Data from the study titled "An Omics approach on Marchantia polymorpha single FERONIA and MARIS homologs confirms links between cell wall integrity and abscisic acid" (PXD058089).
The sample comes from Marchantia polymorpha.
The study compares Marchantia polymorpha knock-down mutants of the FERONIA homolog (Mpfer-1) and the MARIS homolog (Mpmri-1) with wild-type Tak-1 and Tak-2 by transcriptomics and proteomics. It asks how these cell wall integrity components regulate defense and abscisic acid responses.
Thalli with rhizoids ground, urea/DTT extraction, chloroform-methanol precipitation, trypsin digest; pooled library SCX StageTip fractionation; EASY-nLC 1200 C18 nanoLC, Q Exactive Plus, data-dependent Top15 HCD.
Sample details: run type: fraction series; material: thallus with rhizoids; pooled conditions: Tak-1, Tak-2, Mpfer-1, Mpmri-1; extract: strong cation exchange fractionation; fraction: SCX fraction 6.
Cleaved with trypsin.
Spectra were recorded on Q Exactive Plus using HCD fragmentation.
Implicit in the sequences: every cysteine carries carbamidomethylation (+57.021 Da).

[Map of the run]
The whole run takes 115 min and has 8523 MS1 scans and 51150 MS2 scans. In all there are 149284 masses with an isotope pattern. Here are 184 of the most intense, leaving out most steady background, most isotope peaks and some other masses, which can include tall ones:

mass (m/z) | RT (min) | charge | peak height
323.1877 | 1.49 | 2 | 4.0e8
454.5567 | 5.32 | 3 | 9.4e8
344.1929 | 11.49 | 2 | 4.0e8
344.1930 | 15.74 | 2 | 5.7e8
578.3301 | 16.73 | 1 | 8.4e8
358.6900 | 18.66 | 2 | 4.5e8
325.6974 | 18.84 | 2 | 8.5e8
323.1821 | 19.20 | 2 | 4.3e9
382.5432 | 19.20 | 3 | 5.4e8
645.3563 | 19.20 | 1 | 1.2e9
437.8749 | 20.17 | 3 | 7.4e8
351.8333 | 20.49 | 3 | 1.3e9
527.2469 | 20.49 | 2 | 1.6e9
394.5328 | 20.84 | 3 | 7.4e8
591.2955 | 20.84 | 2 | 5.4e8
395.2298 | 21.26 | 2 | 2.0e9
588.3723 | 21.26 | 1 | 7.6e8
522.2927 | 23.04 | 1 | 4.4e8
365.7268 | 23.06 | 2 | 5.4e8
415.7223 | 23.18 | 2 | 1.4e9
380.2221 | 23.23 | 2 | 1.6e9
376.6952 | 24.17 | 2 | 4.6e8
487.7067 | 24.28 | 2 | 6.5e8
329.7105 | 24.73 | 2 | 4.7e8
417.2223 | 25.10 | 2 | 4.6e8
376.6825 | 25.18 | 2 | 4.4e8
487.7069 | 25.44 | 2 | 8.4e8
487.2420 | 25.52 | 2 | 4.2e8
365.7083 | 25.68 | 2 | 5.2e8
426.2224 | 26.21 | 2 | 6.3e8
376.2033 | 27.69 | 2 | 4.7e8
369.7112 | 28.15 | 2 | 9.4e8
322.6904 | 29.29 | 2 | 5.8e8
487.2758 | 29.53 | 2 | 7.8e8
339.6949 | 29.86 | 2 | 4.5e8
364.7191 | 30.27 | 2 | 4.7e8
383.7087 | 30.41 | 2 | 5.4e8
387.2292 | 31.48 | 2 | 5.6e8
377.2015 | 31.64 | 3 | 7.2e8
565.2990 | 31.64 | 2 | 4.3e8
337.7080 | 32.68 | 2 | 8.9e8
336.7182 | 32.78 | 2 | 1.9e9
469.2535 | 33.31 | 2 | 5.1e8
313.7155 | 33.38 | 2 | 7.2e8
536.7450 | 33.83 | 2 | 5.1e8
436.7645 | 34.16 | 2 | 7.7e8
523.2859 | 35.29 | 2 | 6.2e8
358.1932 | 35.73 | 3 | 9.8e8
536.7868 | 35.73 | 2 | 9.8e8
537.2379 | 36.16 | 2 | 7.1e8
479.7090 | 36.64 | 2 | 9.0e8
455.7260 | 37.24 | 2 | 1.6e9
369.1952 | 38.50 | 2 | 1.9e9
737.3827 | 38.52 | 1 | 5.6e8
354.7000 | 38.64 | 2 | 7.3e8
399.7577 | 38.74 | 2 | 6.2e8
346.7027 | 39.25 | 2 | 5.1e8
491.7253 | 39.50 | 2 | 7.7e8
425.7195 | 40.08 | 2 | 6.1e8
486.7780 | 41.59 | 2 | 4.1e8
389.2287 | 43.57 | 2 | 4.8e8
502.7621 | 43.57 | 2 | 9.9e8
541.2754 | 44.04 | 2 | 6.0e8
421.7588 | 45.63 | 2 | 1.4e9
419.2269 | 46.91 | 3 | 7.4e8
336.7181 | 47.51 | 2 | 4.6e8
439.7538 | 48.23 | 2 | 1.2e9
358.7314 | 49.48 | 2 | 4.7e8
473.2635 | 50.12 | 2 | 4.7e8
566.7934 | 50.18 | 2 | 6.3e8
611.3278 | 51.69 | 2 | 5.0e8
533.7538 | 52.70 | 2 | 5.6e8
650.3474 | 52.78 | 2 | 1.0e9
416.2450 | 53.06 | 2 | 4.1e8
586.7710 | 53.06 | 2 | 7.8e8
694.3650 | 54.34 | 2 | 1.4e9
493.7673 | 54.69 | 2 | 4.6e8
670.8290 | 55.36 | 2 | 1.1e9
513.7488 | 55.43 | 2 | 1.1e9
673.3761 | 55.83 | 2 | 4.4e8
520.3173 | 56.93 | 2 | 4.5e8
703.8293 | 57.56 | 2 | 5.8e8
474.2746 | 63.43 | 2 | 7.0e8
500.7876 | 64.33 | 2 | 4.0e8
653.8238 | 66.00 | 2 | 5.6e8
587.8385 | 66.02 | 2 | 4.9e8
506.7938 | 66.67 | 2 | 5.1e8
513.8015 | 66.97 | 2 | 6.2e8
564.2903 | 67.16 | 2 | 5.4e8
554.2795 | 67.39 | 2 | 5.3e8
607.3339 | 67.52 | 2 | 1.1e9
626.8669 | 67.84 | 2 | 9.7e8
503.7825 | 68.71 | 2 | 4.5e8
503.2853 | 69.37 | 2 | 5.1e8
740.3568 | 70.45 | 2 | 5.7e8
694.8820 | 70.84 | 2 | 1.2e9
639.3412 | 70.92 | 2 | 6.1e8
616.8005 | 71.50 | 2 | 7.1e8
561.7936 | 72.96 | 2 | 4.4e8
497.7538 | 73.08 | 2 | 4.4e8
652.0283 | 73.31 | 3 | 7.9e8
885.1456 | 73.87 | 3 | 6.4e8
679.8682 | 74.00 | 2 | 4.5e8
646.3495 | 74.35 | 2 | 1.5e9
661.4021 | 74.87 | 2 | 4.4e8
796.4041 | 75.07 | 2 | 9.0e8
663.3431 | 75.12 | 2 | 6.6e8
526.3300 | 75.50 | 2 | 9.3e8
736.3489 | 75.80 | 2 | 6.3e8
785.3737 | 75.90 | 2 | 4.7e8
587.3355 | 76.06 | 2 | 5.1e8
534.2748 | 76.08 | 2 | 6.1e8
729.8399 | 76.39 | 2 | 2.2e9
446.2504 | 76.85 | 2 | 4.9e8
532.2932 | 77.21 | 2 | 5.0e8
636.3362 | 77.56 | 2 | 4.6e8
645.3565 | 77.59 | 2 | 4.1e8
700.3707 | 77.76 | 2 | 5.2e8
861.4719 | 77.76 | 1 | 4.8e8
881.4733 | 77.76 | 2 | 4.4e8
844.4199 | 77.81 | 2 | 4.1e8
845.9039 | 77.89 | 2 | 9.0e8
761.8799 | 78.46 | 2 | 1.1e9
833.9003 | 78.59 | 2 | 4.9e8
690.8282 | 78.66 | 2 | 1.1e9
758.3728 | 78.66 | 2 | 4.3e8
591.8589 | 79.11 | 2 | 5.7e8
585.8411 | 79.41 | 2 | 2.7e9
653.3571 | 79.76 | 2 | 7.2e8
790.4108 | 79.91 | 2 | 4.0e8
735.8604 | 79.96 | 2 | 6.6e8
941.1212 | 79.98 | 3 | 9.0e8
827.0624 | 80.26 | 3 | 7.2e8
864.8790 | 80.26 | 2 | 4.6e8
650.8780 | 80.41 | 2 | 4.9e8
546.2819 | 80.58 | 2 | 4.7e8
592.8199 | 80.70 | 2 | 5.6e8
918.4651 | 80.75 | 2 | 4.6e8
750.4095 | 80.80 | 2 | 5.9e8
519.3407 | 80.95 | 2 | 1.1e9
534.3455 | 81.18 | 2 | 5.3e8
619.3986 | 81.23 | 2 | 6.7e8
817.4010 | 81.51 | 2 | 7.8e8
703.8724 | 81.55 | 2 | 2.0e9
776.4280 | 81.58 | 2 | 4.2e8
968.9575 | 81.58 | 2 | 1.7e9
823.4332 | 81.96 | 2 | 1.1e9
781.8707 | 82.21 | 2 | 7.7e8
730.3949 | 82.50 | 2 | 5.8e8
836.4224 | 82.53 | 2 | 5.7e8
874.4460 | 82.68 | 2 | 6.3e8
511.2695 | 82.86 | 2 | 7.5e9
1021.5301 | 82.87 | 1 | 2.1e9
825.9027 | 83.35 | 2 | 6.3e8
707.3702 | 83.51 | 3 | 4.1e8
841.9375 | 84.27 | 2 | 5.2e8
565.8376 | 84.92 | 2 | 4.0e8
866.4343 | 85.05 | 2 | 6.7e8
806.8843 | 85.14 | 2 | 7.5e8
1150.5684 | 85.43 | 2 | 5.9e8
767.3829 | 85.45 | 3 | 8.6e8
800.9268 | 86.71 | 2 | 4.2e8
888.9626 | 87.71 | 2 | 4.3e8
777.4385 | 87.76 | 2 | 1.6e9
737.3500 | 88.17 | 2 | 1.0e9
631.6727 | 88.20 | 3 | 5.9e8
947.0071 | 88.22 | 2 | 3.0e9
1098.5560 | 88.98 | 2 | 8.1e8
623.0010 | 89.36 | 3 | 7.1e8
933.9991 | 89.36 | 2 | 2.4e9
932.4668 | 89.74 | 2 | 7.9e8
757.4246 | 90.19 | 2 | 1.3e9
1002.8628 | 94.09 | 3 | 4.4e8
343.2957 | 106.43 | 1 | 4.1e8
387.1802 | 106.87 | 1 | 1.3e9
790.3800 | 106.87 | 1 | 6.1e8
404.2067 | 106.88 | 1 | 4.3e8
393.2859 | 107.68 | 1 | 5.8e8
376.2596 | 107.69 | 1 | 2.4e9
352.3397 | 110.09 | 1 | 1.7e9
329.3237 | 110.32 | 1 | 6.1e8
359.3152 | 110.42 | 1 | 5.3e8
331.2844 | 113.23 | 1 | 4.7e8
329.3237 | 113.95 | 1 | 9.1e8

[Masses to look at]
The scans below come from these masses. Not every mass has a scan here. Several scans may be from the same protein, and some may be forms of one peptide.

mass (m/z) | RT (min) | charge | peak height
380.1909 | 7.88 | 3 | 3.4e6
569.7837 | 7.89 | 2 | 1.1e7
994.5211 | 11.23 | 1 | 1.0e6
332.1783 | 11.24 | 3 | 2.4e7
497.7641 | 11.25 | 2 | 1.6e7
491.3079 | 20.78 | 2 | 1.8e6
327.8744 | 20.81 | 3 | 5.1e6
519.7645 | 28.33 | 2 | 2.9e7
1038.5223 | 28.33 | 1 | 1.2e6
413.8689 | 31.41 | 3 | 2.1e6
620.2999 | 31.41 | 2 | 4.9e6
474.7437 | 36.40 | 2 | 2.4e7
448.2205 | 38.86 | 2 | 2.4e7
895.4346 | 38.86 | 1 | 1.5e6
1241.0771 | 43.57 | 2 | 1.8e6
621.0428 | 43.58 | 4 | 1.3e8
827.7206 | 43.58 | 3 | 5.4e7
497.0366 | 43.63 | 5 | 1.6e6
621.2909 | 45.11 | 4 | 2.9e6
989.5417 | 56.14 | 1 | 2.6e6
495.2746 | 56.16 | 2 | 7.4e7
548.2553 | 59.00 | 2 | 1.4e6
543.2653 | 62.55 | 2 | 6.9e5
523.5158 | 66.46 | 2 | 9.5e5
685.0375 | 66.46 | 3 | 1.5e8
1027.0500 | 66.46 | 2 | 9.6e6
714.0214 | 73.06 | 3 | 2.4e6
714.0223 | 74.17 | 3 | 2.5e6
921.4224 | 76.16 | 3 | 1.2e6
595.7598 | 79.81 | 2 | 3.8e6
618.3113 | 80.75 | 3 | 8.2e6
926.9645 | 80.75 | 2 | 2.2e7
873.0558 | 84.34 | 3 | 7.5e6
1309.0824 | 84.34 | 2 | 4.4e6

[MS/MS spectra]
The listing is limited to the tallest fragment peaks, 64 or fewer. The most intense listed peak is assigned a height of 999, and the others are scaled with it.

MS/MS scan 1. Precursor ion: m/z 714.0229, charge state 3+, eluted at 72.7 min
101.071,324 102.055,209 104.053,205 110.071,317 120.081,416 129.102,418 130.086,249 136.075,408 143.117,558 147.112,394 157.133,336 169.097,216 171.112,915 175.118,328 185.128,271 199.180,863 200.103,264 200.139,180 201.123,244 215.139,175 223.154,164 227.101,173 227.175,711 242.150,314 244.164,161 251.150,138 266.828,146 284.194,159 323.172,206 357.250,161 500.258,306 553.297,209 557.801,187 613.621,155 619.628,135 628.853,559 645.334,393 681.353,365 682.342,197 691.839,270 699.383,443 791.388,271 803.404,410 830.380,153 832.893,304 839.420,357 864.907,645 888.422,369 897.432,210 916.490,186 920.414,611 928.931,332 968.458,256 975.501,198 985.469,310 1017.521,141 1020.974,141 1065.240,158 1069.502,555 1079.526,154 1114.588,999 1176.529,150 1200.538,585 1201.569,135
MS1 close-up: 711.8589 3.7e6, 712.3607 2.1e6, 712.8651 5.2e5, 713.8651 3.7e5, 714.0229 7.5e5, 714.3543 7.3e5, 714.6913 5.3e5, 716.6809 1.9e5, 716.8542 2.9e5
Interpretation: VAIQM[Oxidation]NDTHPTLSAPELMR
ID confidence: 99%
Peak assignments: 101.071 -> imm Q, 102.055 -> imm E, 104.053 -> imm M, 110.071 -> imm H, 143.117 -> a2, 171.112 -> b2, 175.118 -> y1, 284.194 -> b3, 323.172 -> y5^2, 557.801 -> y10^2, 619.628 -> y16^3, 645.334 -> y5, 791.388 -> y14^2, 803.404 -> y7, 864.907 -> y15^2, 916.490 -> y8, 920.414 -> y16-17^2, 928.931 -> y16^2, 985.469 -> y17^2, 1017.521 -> y9, 1114.588 -> y10

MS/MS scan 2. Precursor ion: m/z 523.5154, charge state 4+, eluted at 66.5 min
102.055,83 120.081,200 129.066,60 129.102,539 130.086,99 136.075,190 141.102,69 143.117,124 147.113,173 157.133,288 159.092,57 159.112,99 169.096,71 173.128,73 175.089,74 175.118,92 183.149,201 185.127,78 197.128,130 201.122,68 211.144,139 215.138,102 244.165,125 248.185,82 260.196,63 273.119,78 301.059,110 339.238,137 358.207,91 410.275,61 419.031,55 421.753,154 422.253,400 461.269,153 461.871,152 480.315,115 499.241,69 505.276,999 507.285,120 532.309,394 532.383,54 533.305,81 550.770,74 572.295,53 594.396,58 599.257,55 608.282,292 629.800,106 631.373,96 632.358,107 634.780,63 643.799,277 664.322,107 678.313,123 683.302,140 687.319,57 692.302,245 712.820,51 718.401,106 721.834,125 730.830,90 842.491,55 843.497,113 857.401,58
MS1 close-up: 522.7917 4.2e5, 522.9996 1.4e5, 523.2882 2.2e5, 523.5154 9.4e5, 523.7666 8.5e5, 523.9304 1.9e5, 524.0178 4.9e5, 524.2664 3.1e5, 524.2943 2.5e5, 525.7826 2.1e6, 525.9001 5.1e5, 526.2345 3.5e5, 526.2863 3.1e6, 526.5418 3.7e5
Interpretation: AIKPIANPAADDASSVASNIK with a calcium ion in place of two protons (+37.947 Da); the site is not settled
ID confidence: 90%
Peak assignments: 129.102 -> y1-18, 130.086 -> y1-17, 147.113 -> y1, 157.133 -> a2, 185.127 -> b2, 197.128 -> b4-17^2, 260.196 -> y2, 273.119 -> internal ASN, 339.238 -> internal IKP, 410.275 -> b4, 461.269 -> y4, 532.309 -> y5, 550.770 -> b11^2, 594.396 -> b6, 599.257 -> y12-18^2, 608.282 -> b12^2, 631.373 -> y6, 634.780 -> y13-18^2, 643.799 -> b13^2, 678.313 -> b14-18^2, 683.302 -> y14-18^2, 687.319 -> b14^2, 692.302 -> y14^2, 718.401 -> y7, 721.834 -> b15-18^2, 730.830 -> b15^2

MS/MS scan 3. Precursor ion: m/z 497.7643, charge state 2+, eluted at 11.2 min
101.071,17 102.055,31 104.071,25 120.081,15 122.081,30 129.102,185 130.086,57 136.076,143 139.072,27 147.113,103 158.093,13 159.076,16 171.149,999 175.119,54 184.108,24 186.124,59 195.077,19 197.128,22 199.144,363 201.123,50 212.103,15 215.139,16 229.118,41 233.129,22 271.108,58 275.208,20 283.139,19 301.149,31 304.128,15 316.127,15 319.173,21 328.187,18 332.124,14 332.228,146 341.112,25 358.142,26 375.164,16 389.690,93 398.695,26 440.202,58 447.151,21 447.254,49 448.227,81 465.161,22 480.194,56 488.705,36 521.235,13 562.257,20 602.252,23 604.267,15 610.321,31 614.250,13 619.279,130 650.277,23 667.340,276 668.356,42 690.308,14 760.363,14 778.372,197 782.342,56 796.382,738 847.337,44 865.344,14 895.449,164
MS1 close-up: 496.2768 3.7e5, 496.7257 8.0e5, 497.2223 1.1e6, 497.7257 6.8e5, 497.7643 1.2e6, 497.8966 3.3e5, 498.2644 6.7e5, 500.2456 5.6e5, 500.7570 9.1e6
Interpretation: VVEGYDGKK
ID confidence: 99%
Peak assignments: 102.055 -> imm E, 129.102 -> y1-18, 130.086 -> y1-17, 136.076 -> imm Y, 147.113 -> y1, 171.149 -> a2, 186.124 -> internal GK, 199.144 -> b2, 201.123 -> internal VE-28, 229.118 -> internal VE, 275.208 -> y2, 301.149 -> internal DGK, 328.187 -> b3, 332.228 -> y3, 389.690 -> y7-18^2, 398.695 -> y7^2, 447.254 -> y4, 448.227 -> y8^2, 465.161 -> internal EGYD, 610.321 -> y5, 667.340 -> y6, 778.372 -> y7-18, 796.382 -> y7, 895.449 -> y8
Probable second peptide in the scan: NPYGNEGSR (2+, m/z 497.22): 175.119 -> y1, 212.103 -> b2, 319.173 -> y3, 375.164 -> b3, 562.257 -> y5, 619.279 -> y6, 782.342 -> y7

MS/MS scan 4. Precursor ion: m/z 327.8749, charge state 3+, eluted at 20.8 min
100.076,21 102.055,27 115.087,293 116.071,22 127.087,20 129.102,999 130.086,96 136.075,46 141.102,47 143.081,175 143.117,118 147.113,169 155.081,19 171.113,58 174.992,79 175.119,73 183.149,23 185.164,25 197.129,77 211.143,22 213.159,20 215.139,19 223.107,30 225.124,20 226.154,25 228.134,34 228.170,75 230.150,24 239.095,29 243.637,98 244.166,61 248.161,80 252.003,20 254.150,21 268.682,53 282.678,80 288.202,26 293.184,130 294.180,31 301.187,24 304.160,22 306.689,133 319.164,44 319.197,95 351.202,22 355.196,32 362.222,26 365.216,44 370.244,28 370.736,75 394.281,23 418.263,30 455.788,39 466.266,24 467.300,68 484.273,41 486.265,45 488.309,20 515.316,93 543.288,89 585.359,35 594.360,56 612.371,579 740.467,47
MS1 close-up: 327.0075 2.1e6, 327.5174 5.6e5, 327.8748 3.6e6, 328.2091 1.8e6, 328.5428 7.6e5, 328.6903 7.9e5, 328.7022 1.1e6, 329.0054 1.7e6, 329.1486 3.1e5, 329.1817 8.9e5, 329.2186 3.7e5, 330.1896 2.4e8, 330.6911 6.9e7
Interpretation: AAVKPPVATK
ID confidence: 99%
Peak assignments: 115.087 -> a2, 116.071 -> y2-17^2, 129.102 -> y1-18, 130.086 -> y1-17, 143.081 -> b2, 143.117 -> internal AV-28, 147.113 -> y1, 171.113 -> internal AV, 197.129 -> internal PV, 226.154 -> internal KP, 228.170 -> internal VK, 230.150 -> y2-18, 248.161 -> y2, 282.678 -> b6^2, 294.180 -> internal PPV, 301.187 -> y3-18, 306.689 -> y6^2, 319.197 -> y3, 362.222 -> y7-17^2, 365.216 -> internal PPVA, 370.244 -> b4, 370.736 -> y7^2, 418.263 -> y4, 455.788 -> y9^2, 466.266 -> internal PPVAT, 467.300 -> b5, 515.316 -> y5, 594.360 -> y6-18, 612.371 -> y6, 740.467 -> y7

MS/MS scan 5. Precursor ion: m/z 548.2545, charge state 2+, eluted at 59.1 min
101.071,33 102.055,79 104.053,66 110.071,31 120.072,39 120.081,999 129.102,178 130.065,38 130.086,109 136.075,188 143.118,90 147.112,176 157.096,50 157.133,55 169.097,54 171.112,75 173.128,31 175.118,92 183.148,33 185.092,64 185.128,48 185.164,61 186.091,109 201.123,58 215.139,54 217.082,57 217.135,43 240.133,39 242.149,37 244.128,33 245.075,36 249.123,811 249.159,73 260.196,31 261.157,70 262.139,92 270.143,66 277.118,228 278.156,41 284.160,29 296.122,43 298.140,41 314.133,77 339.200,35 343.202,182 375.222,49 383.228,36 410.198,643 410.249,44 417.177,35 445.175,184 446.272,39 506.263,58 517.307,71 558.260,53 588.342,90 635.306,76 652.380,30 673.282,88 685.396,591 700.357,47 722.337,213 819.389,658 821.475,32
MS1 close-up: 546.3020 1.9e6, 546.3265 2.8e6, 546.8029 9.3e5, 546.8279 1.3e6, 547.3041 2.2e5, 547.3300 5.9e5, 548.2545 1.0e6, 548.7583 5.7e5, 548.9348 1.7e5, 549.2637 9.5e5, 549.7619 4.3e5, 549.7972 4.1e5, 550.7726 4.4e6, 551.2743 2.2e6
Interpretation: FEPSEMIDK
ID confidence: 99%
Peak assignments: 102.055 -> imm E, 104.053 -> imm M, 120.081 -> imm F, 129.102 -> y1-18, 130.086 -> y1-17, 147.112 -> y1, 157.096 -> internal PS-28, 185.092 -> internal PS, 217.082 -> internal SE, 244.128 -> y2-18, 249.123 -> a2, 262.139 -> y2, 277.118 -> b2, 296.122 -> internal EPS-18, 314.133 -> internal EPS, 375.222 -> y3, 410.198 -> y7^2, 445.175 -> internal PSEM, 506.263 -> y4, 558.260 -> internal PSEMI, 635.306 -> y5, 673.282 -> internal PSEMID, 722.337 -> y6, 819.389 -> y7

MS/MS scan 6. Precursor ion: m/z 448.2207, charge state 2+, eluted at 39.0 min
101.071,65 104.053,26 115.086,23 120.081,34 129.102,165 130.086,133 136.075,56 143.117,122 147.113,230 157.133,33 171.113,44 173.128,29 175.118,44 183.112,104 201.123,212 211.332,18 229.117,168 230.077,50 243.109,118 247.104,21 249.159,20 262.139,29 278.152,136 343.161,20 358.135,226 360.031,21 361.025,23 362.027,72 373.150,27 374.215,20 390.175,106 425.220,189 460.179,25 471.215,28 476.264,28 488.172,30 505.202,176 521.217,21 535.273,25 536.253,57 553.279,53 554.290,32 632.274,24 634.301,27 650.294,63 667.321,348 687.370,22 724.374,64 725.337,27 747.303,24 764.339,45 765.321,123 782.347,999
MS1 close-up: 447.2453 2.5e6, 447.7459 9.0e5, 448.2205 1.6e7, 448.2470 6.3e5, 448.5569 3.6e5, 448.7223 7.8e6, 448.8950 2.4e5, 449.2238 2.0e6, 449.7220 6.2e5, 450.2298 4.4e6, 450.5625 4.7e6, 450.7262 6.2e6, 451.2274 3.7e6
Interpretation: IDNQFMK
ID confidence: 99%
Peak assignments: 101.071 -> imm Q, 104.053 -> imm M, 120.081 -> imm F, 129.102 -> y1-18, 130.086 -> y1-17, 147.113 -> y1, 201.123 -> a2, 229.117 -> b2, 230.077 -> internal DN, 243.109 -> internal NQ, 278.152 -> y2, 343.161 -> b3, 358.135 -> internal DNQ, 390.175 -> internal NQF, 425.220 -> y3, 471.215 -> b4, 505.202 -> internal DNQF, 521.217 -> internal NQFM, 536.253 -> y4-17, 553.279 -> y4, 650.294 -> y5-17, 667.321 -> y5, 764.339 -> y6-18, 765.321 -> y6-17, 782.347 -> y6

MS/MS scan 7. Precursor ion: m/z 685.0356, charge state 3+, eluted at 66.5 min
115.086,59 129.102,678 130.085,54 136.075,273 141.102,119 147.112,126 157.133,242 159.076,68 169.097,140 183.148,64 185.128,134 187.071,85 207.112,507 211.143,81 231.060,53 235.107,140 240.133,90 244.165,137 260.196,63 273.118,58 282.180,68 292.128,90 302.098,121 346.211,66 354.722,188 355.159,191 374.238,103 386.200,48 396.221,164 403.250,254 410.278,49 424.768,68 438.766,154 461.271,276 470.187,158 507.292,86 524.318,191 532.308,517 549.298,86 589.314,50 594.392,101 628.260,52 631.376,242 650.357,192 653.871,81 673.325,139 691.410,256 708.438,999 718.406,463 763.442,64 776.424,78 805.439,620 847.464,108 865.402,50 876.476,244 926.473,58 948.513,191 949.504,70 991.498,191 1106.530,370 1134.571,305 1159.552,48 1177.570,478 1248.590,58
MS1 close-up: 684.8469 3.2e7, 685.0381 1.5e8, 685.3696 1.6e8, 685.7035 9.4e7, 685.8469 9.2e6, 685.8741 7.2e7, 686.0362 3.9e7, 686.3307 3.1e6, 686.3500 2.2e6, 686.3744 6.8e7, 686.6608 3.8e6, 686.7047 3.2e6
Relative to scan 2, the neutral mass is about 37.95 Da lighter. Recurring here: that scan's b4, b6, y1, y2, y4, y5, y6 and y7. Moved by the same mass, divided by the ion's charge: that scan's b12^2 to 589.314, y14^2 to 673.325.
Interpretation: AIKPIANPAADDASSVASNIK
ID confidence: 99%
Peak assignments: 129.102 -> y1-18, 130.085 -> y1-17, 141.102 -> internal PA-28, 147.112 -> y1, 157.133 -> a2, 159.076 -> internal AS, 169.097 -> internal PA, 183.148 -> internal PI-28, 185.128 -> b2, 187.071 -> internal AD, 211.143 -> internal PI, 231.060 -> internal DD, 240.133 -> internal PAA, 260.196 -> y2, 273.118 -> internal ASN, 282.180 -> internal PIA, 302.098 -> internal ADD, 346.211 -> b7-17^2, 354.722 -> b7^2, 355.159 -> internal PAAD, 374.238 -> y3, 386.200 -> internal ASNI, 396.221 -> internal PIAN, 403.250 -> b8^2, 410.278 -> b4, 438.766 -> b9^2, 461.271 -> y4, 470.187 -> internal PAADD, 532.308 -> y5, 589.314 -> b12^2, 594.392 -> b6, 631.376 -> y6, 673.325 -> y14^2, 691.410 -> b7-17, 708.438 -> b7, 718.406 -> y7, 805.439 -> y8, 876.476 -> y9, 926.473 -> y19-17^2, 991.498 -> y10, 1106.530 -> y11, 1159.552 -> y12-18, 1177.570 -> y12

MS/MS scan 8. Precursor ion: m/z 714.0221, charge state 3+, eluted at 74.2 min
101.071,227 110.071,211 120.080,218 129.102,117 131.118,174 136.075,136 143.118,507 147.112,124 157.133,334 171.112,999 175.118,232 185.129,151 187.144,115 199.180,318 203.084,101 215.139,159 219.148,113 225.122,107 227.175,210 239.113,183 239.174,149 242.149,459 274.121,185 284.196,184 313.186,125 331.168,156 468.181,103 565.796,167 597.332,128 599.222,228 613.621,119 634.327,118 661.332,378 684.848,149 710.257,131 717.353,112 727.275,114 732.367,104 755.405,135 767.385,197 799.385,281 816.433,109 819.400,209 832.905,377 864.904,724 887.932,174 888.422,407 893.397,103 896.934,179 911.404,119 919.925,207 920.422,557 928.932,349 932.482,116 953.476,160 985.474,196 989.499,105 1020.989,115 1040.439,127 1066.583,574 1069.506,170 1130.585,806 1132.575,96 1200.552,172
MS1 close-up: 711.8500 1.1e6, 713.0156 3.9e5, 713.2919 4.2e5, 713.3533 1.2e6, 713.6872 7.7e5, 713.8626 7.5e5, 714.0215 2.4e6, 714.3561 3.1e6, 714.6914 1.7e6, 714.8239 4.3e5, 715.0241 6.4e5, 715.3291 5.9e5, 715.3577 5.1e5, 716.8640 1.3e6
Same precursor as scan 1. A modification may sit on another residue here, which would move the fragments between the two sites. Shared peaks include that scan's b2, b3, y1, y15^2, y16^2 and y17^2.
Interpretation: VAIQMNDTHPTLSAPELM[Oxidation]R
ID confidence: 99%
Peak assignments: 101.071 -> imm Q, 110.071 -> imm H, 143.118 -> a2, 157.133 -> internal AI-28, 171.112 -> b2, 175.118 -> y1, 185.129 -> internal AI, 187.144 -> internal TL-28, 215.139 -> internal TL, 239.113 -> internal TH, 242.149 -> internal IQ, 284.196 -> b3, 313.186 -> internal AIQ, 331.168 -> y5^2, 468.181 -> internal NDTH, 565.796 -> y10^2, 597.332 -> y5-64, 634.327 -> y11^2, 661.332 -> y5, 684.848 -> y12^2, 732.367 -> y6, 755.405 -> y7-64, 767.385 -> y14-64^2, 799.385 -> y14^2, 819.400 -> y7, 832.905 -> y15-64^2, 864.904 -> y15^2, 896.934 -> y16-64^2, 919.925 -> y16-18^2, 920.422 -> y16-17^2, 928.932 -> y16^2, 932.482 -> y8, 953.476 -> y17-64^2, 985.474 -> y17^2, 1020.989 -> y18^2, 1066.583 -> y10-64, 1130.585 -> y10

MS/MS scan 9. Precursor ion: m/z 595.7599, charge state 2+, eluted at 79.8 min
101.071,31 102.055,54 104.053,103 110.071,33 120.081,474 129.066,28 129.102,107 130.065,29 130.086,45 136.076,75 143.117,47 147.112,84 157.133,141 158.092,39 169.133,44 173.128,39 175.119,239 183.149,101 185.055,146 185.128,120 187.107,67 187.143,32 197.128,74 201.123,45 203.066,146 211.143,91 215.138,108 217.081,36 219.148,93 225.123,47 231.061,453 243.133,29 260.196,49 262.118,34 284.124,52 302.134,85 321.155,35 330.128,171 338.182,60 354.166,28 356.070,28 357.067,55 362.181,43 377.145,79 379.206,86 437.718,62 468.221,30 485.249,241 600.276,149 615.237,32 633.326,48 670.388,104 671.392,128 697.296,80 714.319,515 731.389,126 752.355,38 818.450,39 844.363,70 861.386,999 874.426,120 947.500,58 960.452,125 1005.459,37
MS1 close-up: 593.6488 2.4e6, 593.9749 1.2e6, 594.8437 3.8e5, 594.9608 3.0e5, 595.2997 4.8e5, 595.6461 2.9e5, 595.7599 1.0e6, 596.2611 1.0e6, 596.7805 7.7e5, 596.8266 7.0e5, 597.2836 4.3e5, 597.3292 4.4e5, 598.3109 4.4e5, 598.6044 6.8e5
Interpretation: DDVFNDFYR
ID confidence: 99%
Peak assignments: 120.081 -> imm F, 136.076 -> imm Y, 158.092 -> y1-17, 175.119 -> y1, 203.066 -> a2, 231.061 -> b2, 262.118 -> internal FN, 302.134 -> a3, 321.155 -> y2-17, 330.128 -> b3, 338.182 -> y2, 377.145 -> internal FND, 468.221 -> y3-17, 485.249 -> y3, 600.276 -> y4, 697.296 -> y5-17, 714.319 -> y5, 844.363 -> y6-17, 861.386 -> y6, 960.452 -> y7

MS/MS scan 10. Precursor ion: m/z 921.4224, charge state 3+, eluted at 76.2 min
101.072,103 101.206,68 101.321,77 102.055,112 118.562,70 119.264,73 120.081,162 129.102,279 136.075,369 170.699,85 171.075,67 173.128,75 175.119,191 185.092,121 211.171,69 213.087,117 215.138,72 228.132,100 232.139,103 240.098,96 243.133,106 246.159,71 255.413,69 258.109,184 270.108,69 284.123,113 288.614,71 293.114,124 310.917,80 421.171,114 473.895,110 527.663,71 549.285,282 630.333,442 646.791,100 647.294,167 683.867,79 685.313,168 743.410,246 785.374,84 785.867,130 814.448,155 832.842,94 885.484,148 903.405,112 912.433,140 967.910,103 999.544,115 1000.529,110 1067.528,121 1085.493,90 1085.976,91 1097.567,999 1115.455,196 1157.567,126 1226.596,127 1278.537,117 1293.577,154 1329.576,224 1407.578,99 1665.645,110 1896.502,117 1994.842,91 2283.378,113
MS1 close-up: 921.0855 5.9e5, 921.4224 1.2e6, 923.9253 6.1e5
Interpretation: KFGYEM[Oxidation]EDVYEQEPDAALGNGGLGR picked at isotope +1
ID confidence: 99%
Peak assignments: 101.072 -> imm Q, 102.055 -> imm E, 120.081 -> imm F, 136.075 -> imm Y, 175.119 -> y1, 185.092 -> internal PD-28, 213.087 -> internal PD, 228.132 -> internal GGL, 232.139 -> y2, 240.098 -> internal EQ-18, 258.109 -> internal EQ, 284.123 -> internal PDA, 293.114 -> internal YE, 421.171 -> internal YEQ, 549.285 -> y12^2, 630.333 -> y7, 743.410 -> y8, 814.448 -> y9, 832.842 -> b13^2, 885.484 -> y10, 1000.529 -> y11, 1085.976 -> b19-18^2, 1097.567 -> y12, 1115.455 -> b9, 1226.596 -> y13, 1278.537 -> b10, 1407.578 -> b11

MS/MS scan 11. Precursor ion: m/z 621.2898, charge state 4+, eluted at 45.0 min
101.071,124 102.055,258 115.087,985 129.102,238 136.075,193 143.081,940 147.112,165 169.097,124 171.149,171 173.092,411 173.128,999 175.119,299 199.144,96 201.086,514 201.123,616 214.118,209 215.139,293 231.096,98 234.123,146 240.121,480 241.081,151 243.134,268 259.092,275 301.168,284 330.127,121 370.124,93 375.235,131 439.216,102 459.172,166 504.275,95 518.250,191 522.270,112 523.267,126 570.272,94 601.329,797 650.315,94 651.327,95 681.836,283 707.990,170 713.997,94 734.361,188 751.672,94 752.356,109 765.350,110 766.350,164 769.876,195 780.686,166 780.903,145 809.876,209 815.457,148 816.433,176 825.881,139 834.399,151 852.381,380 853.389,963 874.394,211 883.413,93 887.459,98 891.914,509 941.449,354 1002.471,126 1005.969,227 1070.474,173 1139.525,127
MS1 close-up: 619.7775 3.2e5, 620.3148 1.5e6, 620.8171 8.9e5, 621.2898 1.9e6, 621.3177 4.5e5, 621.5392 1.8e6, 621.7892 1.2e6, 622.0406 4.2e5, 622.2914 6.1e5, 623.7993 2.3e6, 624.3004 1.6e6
Interpretation: AAAEEEVDEAAEKHDASQPQ[Deamidated]TVR
ID confidence: 98%
Peak assignments: 101.071 -> imm Q, 102.055 -> imm E, 115.087 -> a2, 143.081 -> b2, 173.092 -> internal AE-28, 173.128 -> internal TV-28, 175.119 -> y1, 201.086 -> internal AE, 201.123 -> internal TV, 214.118 -> b3, 231.096 -> internal Q[Deamidated]T, 241.081 -> internal EE-18, 259.092 -> internal EE, 301.168 -> y5^2, 330.127 -> internal AEE, 375.235 -> y3, 459.172 -> internal AEEE, 504.275 -> y4, 570.272 -> y10^2, 601.329 -> y5, 713.997 -> y19^3, 734.361 -> y13^2, 769.876 -> y14^2, 780.686 -> y21^3, 825.881 -> y15-17^2, 834.399 -> y15^2, 887.459 -> y8, 891.914 -> y16^2, 941.449 -> y17^2, 1005.969 -> y18^2

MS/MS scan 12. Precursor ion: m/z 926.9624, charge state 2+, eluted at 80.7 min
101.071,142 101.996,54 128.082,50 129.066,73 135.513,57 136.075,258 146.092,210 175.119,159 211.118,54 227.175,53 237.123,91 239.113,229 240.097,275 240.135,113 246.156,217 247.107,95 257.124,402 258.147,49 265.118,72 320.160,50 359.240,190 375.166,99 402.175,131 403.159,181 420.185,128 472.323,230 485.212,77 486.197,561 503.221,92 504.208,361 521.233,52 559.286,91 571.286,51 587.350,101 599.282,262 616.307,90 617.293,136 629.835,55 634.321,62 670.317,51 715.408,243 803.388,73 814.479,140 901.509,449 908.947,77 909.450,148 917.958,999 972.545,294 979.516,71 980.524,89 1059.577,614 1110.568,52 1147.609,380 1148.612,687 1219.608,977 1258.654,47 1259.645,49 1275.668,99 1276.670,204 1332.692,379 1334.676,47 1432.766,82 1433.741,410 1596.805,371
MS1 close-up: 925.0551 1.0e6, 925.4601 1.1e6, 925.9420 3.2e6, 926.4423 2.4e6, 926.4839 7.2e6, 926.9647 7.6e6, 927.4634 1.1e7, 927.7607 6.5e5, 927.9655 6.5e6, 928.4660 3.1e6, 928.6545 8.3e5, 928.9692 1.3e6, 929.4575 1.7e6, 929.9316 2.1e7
Interpretation: QQYTLCSASVQDIIAR
ID confidence: 99%
Peak assignments: 101.071 -> a1, 136.075 -> imm Y, 175.119 -> y1, 227.175 -> internal II, 237.123 -> internal YT-28, 239.113 -> b2-18, 240.097 -> b2-17, 246.156 -> y2, 247.107 -> internal YT-18, 257.124 -> b2, 265.118 -> internal YT, 359.240 -> y3, 375.166 -> internal TLC, 402.175 -> b3-18, 403.159 -> b3-17, 420.185 -> b3, 472.323 -> y4, 503.221 -> b4-18, 504.208 -> b4-17, 521.233 -> b4, 587.350 -> y5, 616.307 -> b5-18, 617.293 -> b5-17, 634.321 -> b5, 715.408 -> y6, 814.479 -> y7, 901.509 -> y8, 917.958 -> parent-18^2, 972.545 -> y9, 1059.577 -> y10, 1219.608 -> y11, 1332.692 -> y12, 1433.741 -> y13, 1596.805 -> y14
Probable second peptide in the scan: GTVYGVQPAPVISSFSSR (2+, m/z 926.48): 670.317 -> y6, 979.516 -> y9, 1147.609 -> y11, 1275.668 -> y12

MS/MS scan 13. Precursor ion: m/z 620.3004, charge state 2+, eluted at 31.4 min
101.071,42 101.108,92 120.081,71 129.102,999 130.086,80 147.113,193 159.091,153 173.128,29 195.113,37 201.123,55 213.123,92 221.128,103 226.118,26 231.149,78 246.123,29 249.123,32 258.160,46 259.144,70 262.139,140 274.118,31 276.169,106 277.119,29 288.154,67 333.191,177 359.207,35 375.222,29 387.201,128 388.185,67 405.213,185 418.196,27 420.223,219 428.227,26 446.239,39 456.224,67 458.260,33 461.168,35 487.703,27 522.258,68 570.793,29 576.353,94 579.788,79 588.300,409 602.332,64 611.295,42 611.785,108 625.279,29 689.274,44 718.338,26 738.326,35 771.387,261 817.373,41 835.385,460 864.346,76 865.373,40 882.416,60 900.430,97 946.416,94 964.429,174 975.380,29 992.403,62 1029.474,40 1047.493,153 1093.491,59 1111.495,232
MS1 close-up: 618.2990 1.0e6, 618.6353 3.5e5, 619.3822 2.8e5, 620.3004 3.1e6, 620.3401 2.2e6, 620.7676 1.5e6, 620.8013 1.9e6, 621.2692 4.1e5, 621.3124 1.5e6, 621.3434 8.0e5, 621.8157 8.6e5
Relative to scan 5, the neutral mass is about 144.09 Da heavier. Shared peaks include that scan's y1, y2 and y3.
Interpretation: KFEPSEM[Oxidation]IDK
ID confidence: 99%
Peak assignments: 101.108 -> a1, 120.081 -> imm F, 129.102 -> y1-18, 130.086 -> y1-17, 147.113 -> y1, 258.160 -> b2-18, 259.144 -> b2-17, 262.139 -> y2, 276.169 -> b2, 375.222 -> y3, 387.201 -> b3-18, 388.185 -> b3-17, 405.213 -> b3, 418.196 -> y7^2, 458.260 -> y4-64, 461.168 -> internal PSEM[Oxidation], 522.258 -> y4, 588.300 -> parent-64^2, 611.295 -> parent-18^2, 611.785 -> parent-17^2, 718.338 -> b6, 738.326 -> y6, 771.387 -> y7-64, 817.373 -> y7-18, 835.385 -> y7, 865.373 -> b7, 900.430 -> y8-64, 946.416 -> y8-18, 964.429 -> y8, 1047.493 -> y9-64, 1093.491 -> b9, 1111.495 -> y9

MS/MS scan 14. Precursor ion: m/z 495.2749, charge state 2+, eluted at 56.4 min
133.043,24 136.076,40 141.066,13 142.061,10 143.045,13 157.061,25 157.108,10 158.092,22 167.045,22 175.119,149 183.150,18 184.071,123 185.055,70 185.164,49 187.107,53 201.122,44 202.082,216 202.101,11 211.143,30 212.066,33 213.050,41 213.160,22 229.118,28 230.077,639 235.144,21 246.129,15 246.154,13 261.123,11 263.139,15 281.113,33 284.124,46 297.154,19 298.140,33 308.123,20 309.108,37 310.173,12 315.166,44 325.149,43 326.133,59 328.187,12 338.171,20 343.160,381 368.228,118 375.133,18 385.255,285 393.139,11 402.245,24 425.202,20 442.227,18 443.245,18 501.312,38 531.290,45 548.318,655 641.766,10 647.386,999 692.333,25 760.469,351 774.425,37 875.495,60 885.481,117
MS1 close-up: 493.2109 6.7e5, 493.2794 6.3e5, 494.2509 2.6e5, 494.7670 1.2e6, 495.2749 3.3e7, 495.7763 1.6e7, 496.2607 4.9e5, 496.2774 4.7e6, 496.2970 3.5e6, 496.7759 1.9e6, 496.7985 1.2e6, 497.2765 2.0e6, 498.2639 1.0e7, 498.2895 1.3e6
Interpretation: NDIVYPIR
ID confidence: 99%
Peak assignments: 136.076 -> imm Y, 157.108 -> y1-18, 158.092 -> y1-17, 175.119 -> y1, 183.150 -> internal PI-28, 185.164 -> internal IV-28, 201.122 -> internal DI-28, 202.082 -> a2, 211.143 -> internal PI, 212.066 -> b2-18, 213.050 -> b2-17, 213.160 -> internal IV, 229.118 -> internal DI, 230.077 -> b2, 235.144 -> internal VY-28, 261.123 -> internal YP, 263.139 -> internal VY, 315.166 -> a3, 325.149 -> b3-18, 326.133 -> b3-17, 328.187 -> internal DIV, 343.160 -> b3, 368.228 -> y3-17, 385.255 -> y3, 425.202 -> b4-17, 442.227 -> b4, 531.290 -> y4-17, 548.318 -> y4, 647.386 -> y5, 760.469 -> y6, 875.495 -> y7

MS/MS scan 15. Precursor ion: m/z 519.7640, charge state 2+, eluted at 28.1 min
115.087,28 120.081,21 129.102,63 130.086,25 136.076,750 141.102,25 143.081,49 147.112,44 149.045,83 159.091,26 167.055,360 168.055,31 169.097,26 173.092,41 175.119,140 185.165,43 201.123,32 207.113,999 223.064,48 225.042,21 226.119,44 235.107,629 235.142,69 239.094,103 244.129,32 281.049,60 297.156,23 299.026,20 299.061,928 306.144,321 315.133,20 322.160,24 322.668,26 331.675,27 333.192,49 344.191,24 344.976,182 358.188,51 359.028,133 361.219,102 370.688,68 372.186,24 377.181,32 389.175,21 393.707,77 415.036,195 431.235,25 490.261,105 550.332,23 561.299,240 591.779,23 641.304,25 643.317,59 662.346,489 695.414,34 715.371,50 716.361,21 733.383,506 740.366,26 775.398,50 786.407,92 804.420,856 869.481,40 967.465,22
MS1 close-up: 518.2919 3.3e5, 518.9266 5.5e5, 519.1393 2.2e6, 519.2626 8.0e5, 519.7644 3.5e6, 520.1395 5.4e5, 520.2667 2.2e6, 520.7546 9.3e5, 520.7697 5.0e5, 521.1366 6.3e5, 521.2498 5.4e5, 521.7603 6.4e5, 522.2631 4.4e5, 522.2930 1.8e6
Interpretation: AYAATAESVR
ID confidence: 99%
Peak assignments: 115.087 -> internal AA-28, 136.076 -> imm Y, 143.081 -> internal AA, 173.092 -> internal AT, 175.119 -> y1, 207.113 -> a2, 226.119 -> internal AAT-18, 235.107 -> b2, 244.129 -> internal AAT, 306.144 -> b3, 322.668 -> y6-18^2, 331.675 -> y6^2, 344.191 -> y3-17, 358.188 -> y7-18^2, 361.219 -> y3, 377.181 -> b4, 393.707 -> y8-18^2, 490.261 -> y4, 561.299 -> y5, 662.346 -> y6, 715.371 -> y7-18, 716.361 -> y7-17, 733.383 -> y7, 786.407 -> y8-18, 804.420 -> y8

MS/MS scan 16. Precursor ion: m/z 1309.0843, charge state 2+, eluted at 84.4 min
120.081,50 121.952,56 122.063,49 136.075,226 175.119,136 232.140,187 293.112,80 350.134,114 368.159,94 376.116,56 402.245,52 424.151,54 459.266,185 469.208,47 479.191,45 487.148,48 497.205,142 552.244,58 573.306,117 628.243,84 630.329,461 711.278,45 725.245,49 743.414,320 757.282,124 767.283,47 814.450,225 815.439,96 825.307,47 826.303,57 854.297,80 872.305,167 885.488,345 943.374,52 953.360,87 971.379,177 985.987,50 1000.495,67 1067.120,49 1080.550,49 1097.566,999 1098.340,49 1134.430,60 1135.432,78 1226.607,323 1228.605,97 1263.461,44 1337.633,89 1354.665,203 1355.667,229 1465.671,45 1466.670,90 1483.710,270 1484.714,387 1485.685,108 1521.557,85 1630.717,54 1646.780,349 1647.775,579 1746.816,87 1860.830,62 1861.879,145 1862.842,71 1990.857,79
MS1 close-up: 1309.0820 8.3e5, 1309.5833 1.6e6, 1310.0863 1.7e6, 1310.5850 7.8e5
Interpretation: FGYEMEDVYEQEPDAALGNGGLGR
ID confidence: 99%
Peak assignments: 120.081 -> imm F, 136.075 -> imm Y, 175.119 -> y1, 232.140 -> y2, 293.112 -> internal YE, 350.134 -> internal GYE, 368.159 -> b3, 376.116 -> internal MED, 402.245 -> y4, 424.151 -> internal YEM, 459.266 -> y5, 469.208 -> a4, 479.191 -> b4-18, 497.205 -> b4, 573.306 -> y6, 628.243 -> b5, 630.329 -> y7, 743.414 -> y8, 757.282 -> b6, 814.450 -> y9, 854.297 -> b7-18, 872.305 -> b7, 885.488 -> y10, 953.360 -> b8-18, 971.379 -> b8, 1097.566 -> y12, 1226.607 -> y13, 1337.633 -> y14-17, 1354.665 -> y14, 1355.667 -> y14 isotope, 1466.670 -> y15-17, 1483.710 -> y15, 1484.714 -> y15 isotope, 1646.780 -> y16, 1647.775 -> y16 isotope

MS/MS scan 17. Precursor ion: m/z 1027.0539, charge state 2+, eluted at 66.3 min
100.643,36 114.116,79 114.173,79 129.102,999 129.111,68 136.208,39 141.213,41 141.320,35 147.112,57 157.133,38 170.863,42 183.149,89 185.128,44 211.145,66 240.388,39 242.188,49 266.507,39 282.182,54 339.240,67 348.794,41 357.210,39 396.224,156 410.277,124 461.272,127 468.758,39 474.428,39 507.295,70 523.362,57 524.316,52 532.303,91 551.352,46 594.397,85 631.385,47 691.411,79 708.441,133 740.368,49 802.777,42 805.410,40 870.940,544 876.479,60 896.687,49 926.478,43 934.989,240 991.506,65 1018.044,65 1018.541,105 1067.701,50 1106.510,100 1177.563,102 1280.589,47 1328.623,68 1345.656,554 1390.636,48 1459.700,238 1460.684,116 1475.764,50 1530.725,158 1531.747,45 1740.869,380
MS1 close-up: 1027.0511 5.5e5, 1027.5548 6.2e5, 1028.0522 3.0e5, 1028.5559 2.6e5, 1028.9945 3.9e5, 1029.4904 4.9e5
The same neutral mass as scan 7, in a different charge state and at about the same time. The peaks in common include scan 7's b7, y1, y4, y5, y6, y9, y10 and y12.
Interpretation: AIKPIANPAADDASSVASNIK
ID confidence: 99%
Peak assignments: 129.102 -> y1-18, 147.112 -> y1, 157.133 -> a2, 183.149 -> internal PI-28, 185.128 -> b2, 211.145 -> internal PI, 242.188 -> y2-18, 282.182 -> internal PIA, 339.240 -> internal IKP, 357.210 -> y3-17, 396.224 -> internal PIAN, 410.277 -> b4, 461.272 -> y4, 523.362 -> b5, 532.303 -> y5, 594.397 -> b6, 631.385 -> y6, 691.411 -> b7-17, 708.441 -> b7, 870.940 -> y18^2, 876.479 -> y9, 926.478 -> y19-17^2, 934.989 -> y19^2, 991.506 -> y10, 1018.044 -> parent-18^2, 1018.541 -> parent-17^2, 1177.563 -> y12, 1328.623 -> y14-17, 1345.656 -> y14, 1459.700 -> y15, 1530.725 -> y16, 1740.869 -> y18

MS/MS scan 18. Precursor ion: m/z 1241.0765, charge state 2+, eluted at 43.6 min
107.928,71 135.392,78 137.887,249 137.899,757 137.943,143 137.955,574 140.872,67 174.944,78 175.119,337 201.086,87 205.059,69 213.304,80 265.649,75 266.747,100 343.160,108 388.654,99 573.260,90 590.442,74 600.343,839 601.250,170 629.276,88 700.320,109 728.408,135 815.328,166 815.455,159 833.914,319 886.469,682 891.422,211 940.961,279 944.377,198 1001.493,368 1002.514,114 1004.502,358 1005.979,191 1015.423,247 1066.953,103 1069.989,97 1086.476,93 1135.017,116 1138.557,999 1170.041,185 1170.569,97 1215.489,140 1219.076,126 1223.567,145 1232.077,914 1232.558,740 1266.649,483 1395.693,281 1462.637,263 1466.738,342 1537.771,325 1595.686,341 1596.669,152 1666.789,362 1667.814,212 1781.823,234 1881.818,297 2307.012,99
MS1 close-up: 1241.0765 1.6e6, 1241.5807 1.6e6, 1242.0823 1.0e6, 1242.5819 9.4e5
Against scan 11, the neutral mass is about 0.99 Da lighter. Recurring here: scan 11's y1. Shifted by that mass, divided by the ion's charge: that scan's y5 to 600.343, y8 to 886.469, y15^2 to 833.914, y16^2 to 891.422, y17^2 to 940.961.
Interpretation: AAAEEEVDEAAEKHDASQPQTVR
ID confidence: 99%
Peak assignments: 175.119 -> y1, 201.086 -> internal AE, 343.160 -> b4, 600.343 -> y5, 601.250 -> b6, 700.320 -> b7, 728.408 -> y6, 815.328 -> b8, 833.914 -> y15^2, 886.469 -> y8, 891.422 -> y16^2, 940.961 -> y17^2, 944.377 -> b9, 1001.493 -> y9, 1015.423 -> b10, 1069.989 -> y19^2, 1086.476 -> b11, 1138.557 -> y10, 1170.041 -> y21^2, 1215.489 -> b12, 1232.077 -> parent-18^2, 1232.558 -> parent-17^2, 1266.649 -> y11, 1395.693 -> y12, 1462.637 -> b14-18, 1466.738 -> y13, 1537.771 -> y14, 1595.686 -> b15, 1666.789 -> y15, 1781.823 -> y16, 1881.818 -> b18, 2307.012 -> b22

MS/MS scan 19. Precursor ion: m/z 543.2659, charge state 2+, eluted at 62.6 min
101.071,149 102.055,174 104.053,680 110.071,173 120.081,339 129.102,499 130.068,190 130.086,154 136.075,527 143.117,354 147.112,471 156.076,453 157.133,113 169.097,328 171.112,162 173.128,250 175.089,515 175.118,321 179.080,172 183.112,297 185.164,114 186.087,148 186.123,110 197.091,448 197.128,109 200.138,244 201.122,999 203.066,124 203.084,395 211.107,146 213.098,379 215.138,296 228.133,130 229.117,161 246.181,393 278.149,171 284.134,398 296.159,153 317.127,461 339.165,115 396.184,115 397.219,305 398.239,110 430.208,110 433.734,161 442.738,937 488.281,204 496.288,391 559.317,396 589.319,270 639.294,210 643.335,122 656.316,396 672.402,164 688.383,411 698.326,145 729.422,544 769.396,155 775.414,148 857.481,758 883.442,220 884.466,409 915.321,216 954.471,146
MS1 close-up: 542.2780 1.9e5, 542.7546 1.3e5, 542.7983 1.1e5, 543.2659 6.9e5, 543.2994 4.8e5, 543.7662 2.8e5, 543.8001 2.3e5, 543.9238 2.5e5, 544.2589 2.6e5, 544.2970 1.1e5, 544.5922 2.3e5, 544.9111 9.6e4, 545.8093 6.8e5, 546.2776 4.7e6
Interpretation: MANLCVIAGH
ID confidence: 99%
Peak assignments: 104.053 -> imm M, 110.071 -> imm H, 156.076 -> y1, 175.089 -> a2, 203.084 -> b2, 213.098 -> y2, 284.134 -> y3, 317.127 -> b3, 397.219 -> y4, 430.208 -> b4, 496.288 -> y5, 656.316 -> y6, 769.396 -> y7, 883.442 -> y8, 954.471 -> y9

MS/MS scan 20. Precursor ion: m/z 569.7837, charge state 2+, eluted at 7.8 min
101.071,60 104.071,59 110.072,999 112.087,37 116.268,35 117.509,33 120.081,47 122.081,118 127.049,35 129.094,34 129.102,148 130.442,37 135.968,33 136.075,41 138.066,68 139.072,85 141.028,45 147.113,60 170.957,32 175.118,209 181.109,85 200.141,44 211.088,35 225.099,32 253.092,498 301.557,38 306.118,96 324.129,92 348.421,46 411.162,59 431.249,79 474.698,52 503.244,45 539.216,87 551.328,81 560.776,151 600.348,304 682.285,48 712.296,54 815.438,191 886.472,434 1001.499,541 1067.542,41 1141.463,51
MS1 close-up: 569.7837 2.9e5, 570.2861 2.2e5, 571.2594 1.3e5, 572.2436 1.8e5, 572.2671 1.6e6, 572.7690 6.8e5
Compared with scan 18, the neutral mass is about 1342.59 Da lighter. The peaks in common include scan 18's y1, y5, y8 and y9.
Interpretation: HDASQPQTVR
ID confidence: 99%
Peak assignments: 101.071 -> imm Q, 110.072 -> imm H, 112.087 -> imm R-17, 175.118 -> y1, 225.099 -> a2, 253.092 -> b2, 306.118 -> b3-18, 324.129 -> b3, 411.162 -> b4, 539.216 -> b5, 560.776 -> parent-18^2, 600.348 -> y5, 815.438 -> y7, 886.472 -> y8, 1001.499 -> y9

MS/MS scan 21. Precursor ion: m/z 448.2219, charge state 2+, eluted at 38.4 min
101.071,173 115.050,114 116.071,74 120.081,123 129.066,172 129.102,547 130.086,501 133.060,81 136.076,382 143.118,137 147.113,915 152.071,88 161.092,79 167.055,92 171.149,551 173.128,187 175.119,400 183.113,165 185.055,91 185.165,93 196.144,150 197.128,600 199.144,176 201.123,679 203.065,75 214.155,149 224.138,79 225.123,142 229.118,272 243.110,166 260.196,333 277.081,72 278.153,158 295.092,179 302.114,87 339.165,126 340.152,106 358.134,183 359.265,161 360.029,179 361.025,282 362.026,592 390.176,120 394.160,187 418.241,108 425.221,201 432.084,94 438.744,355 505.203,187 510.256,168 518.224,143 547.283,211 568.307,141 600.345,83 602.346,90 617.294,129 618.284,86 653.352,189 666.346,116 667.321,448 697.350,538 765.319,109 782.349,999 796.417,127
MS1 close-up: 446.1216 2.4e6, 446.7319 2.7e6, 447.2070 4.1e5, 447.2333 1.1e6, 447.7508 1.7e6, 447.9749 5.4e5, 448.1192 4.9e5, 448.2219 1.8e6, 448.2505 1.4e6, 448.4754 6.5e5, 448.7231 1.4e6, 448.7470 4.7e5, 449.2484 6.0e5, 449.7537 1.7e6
Same precursor as scan 6. The peaks in common include that scan's b2, y1, y2, y3, y5 and y6.
Interpretation: IDNQFMK
ID confidence: 99%
Peak assignments: 101.071 -> imm Q, 120.081 -> imm F, 129.102 -> y1-18, 130.086 -> y1-17, 147.113 -> y1, 201.123 -> a2, 229.118 -> b2, 278.153 -> y2, 358.134 -> internal DNQ, 390.176 -> internal NQF, 425.221 -> y3, 505.203 -> internal DNQF, 618.284 -> b5, 667.321 -> y5, 765.319 -> y6-17, 782.349 -> y6

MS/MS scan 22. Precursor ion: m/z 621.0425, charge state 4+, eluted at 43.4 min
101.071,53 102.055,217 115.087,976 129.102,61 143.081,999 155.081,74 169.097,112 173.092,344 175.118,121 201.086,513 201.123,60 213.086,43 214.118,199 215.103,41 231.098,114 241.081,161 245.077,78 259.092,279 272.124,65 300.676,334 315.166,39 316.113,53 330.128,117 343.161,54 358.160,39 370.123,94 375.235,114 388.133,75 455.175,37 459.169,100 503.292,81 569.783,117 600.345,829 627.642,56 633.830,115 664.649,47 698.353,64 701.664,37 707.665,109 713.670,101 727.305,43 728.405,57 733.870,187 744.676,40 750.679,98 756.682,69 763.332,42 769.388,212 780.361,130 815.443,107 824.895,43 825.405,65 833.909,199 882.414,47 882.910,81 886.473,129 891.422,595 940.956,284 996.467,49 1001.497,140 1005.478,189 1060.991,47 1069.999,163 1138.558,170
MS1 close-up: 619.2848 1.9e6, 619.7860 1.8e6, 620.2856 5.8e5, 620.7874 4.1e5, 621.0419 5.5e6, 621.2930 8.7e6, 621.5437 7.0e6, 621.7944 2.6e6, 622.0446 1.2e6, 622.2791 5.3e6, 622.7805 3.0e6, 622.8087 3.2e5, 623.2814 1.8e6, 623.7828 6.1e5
Same neutral mass as scan 18, at another charge and at about the same time. The peaks in common include scan 18's y6, y8, y9, y10, y15^2, y16^2, y17^2 and y19^2.
Interpretation: AAAEEEVDEAAEKHDASQPQTVR
ID confidence: 99%
Peak assignments: 101.071 -> imm Q, 102.055 -> imm E, 115.087 -> a2, 143.081 -> b2, 173.092 -> internal AE-28, 175.118 -> y1, 201.086 -> internal AE, 201.123 -> internal TV, 214.118 -> b3, 215.103 -> internal VD, 231.098 -> internal EE-28, 241.081 -> internal EE-18, 245.077 -> internal DE, 259.092 -> internal EE, 272.124 -> internal AAE, 300.676 -> y5^2, 315.166 -> a4, 316.113 -> internal DEA, 330.128 -> internal AEE, 343.161 -> b4, 358.160 -> internal EEV, 370.123 -> internal EEE-18, 375.235 -> y3, 388.133 -> internal EEE, 459.169 -> internal AEEE, 503.292 -> y4, 569.783 -> y10^2, 600.345 -> y5, 627.642 -> y17^3, 633.830 -> y11^2, 698.353 -> y12^2, 713.670 -> y19^3, 728.405 -> y6, 733.870 -> y13^2, 756.682 -> y20^3, 769.388 -> y14^2, 780.361 -> y21^3, 815.443 -> y7, 833.909 -> y15^2, 882.414 -> y16-18^2, 882.910 -> y16-17^2, 886.473 -> y8, 891.422 -> y16^2, 940.956 -> y17^2, 996.467 -> y18-18^2, 1001.497 -> y9, 1005.478 -> y18^2, 1060.991 -> y19-18^2, 1069.999 -> y19^2, 1138.558 -> y10

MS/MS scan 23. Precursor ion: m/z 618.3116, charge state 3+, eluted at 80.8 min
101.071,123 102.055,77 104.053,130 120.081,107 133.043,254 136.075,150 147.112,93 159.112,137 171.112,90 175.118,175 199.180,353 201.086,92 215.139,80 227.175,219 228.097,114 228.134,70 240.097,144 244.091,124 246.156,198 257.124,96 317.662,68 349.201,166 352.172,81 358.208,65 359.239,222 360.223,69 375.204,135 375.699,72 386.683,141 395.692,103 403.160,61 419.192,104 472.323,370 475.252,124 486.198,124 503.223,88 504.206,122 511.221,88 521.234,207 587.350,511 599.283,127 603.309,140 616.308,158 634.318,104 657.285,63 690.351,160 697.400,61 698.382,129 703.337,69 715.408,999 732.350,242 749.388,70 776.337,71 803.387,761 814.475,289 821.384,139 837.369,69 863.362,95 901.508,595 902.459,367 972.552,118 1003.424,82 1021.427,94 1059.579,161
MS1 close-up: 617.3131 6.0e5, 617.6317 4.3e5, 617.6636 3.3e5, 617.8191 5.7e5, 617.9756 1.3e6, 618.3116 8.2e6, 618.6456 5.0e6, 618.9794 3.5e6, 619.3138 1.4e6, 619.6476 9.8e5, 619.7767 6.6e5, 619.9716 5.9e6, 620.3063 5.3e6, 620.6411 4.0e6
Same neutral mass as scan 12, in a different charge state and at about the same time. Recurring here: that scan's y3, y4, y5, y6, y7, y8, y9 and y10.
Interpretation: QQYTLCSASVQDIIAR
ID confidence: 99%
Peak assignments: 101.071 -> a1, 133.043 -> imm C(cam), 136.075 -> imm Y, 175.118 -> y1, 199.180 -> internal II-28, 215.139 -> internal TL, 227.175 -> internal II, 228.134 -> internal VQ, 240.097 -> b2-17, 244.091 -> internal QD, 246.156 -> y2, 257.124 -> b2, 349.201 -> y6-18^2, 358.208 -> y6^2, 359.239 -> y3, 403.160 -> b3-17, 472.323 -> y4, 503.223 -> b4-18, 504.206 -> b4-17, 521.234 -> b4, 587.350 -> y5, 616.308 -> b5-18, 634.318 -> b5, 697.400 -> y6-18, 698.382 -> y6-17, 715.408 -> y6, 776.337 -> b6-18, 814.475 -> y7, 863.362 -> b7-18, 901.508 -> y8, 972.552 -> y9, 1059.579 -> y10

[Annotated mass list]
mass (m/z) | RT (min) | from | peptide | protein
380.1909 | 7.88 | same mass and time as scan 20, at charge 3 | HDASQPQTVR | Alpha-1,4 glucan phosphorylase (A0A176WM91)
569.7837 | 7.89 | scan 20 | HDASQPQTVR | Alpha-1,4 glucan phosphorylase (A0A176WM91)
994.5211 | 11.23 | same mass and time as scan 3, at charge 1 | VVEGYDGKK | Alpha-1,4 glucan phosphorylase (A0A176WM91)
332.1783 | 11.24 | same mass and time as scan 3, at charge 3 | VVEGYDGKK | Alpha-1,4 glucan phosphorylase (A0A176WM91)
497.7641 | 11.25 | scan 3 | VVEGYDGKK | Alpha-1,4 glucan phosphorylase (A0A176WM91)
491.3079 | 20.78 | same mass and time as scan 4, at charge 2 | AAVKPPVATK | Alpha-1,4 glucan phosphorylase (A0A176WM91)
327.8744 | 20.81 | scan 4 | AAVKPPVATK | Alpha-1,4 glucan phosphorylase (A0A176WM91)
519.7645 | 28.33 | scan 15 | AYAATAESVR | Alpha-1,4 glucan phosphorylase (A0A176WM91)
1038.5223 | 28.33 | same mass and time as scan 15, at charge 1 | AYAATAESVR | Alpha-1,4 glucan phosphorylase (A0A176WM91)
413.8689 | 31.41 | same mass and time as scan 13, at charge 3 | KFEPSEM[Oxidation]IDK | Alpha-1,4 glucan phosphorylase (A0A176WM91)
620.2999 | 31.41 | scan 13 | KFEPSEM[Oxidation]IDK | Alpha-1,4 glucan phosphorylase (A0A176WM91)
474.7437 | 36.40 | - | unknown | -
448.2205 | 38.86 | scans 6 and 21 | IDNQFMK | Alpha-1,4 glucan phosphorylase (A0A176WM91)
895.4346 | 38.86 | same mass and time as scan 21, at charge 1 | IDNQFMK | Alpha-1,4 glucan phosphorylase (A0A176WM91)
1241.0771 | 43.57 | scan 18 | AAAEEEVDEAAEKHDASQPQTVR | Alpha-1,4 glucan phosphorylase (A0A176WM91)
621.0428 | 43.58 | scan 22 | AAAEEEVDEAAEKHDASQPQTVR | Alpha-1,4 glucan phosphorylase (A0A176WM91)
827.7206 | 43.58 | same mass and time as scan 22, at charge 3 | AAAEEEVDEAAEKHDASQPQTVR | Alpha-1,4 glucan phosphorylase (A0A176WM91)
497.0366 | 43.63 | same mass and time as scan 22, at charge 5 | AAAEEEVDEAAEKHDASQPQTVR | Alpha-1,4 glucan phosphorylase (A0A176WM91)
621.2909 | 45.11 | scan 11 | AAAEEEVDEAAEKHDASQPQ[Deamidated]TVR | Alpha-1,4 glucan phosphorylase (A0A176WM91)
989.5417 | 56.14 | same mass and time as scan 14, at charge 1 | NDIVYPIR | Alpha-1,4 glucan phosphorylase (A0A176WM91)
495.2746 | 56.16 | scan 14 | NDIVYPIR | Alpha-1,4 glucan phosphorylase (A0A176WM91)
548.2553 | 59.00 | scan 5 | FEPSEMIDK | Alpha-1,4 glucan phosphorylase (A0A176WM91)
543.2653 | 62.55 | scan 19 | MANLCVIAGH | Alpha-1,4 glucan phosphorylase (A0A176WM91)
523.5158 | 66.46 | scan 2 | AIKPIANPAADDASSVASNIK and a calcium ion in place of two protons (+37.947 Da), position not fixed by the fragments | Alpha-1,4 glucan phosphorylase (A0A176WM91)
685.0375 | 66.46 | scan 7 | AIKPIANPAADDASSVASNIK | Alpha-1,4 glucan phosphorylase (A0A176WM91)
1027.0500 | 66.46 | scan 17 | AIKPIANPAADDASSVASNIK | Alpha-1,4 glucan phosphorylase (A0A176WM91)
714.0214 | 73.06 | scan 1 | VAIQM[Oxidation]NDTHPTLSAPELMR | Alpha-1,4 glucan phosphorylase (A0A176WM91)
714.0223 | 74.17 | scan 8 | VAIQMNDTHPTLSAPELM[Oxidation]R | Alpha-1,4 glucan phosphorylase (A0A176WM91)
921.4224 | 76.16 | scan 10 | KFGYEM[Oxidation]EDVYEQEPDAALGNGGLGR picked at isotope +1 | Alpha-1,4 glucan phosphorylase (A0A176WM91)
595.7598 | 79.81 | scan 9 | DDVFNDFYR | Alpha-1,4 glucan phosphorylase (A0A176WM91)
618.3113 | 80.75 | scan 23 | QQYTLCSASVQDIIAR | Alpha-1,4 glucan phosphorylase (A0A176WM91)
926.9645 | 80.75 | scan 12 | QQYTLCSASVQDIIAR | Alpha-1,4 glucan phosphorylase (A0A176WM91)
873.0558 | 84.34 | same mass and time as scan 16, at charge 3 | FGYEMEDVYEQEPDAALGNGGLGR | Alpha-1,4 glucan phosphorylase (A0A176WM91)
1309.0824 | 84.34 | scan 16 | FGYEMEDVYEQEPDAALGNGGLGR | Alpha-1,4 glucan phosphorylase (A0A176WM91)

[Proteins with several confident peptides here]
- Scans 1, 2, 3, 4, 5, 6, 7, 8, 9, 10, 11, 12, 13, 14, 15, 16, 17, 18, 19, 20, 21, 22 and 23: 16 peptides of Alpha-1,4 glucan phosphorylase (AXG93_4145s1050, A0A176WM91). These scans cover residues 76-96, 115-124, 178-202, 258-265, 270-278, 361-376, 397-415, 470-476, 483-492, 517-559 and 574-582 of its 948 residues.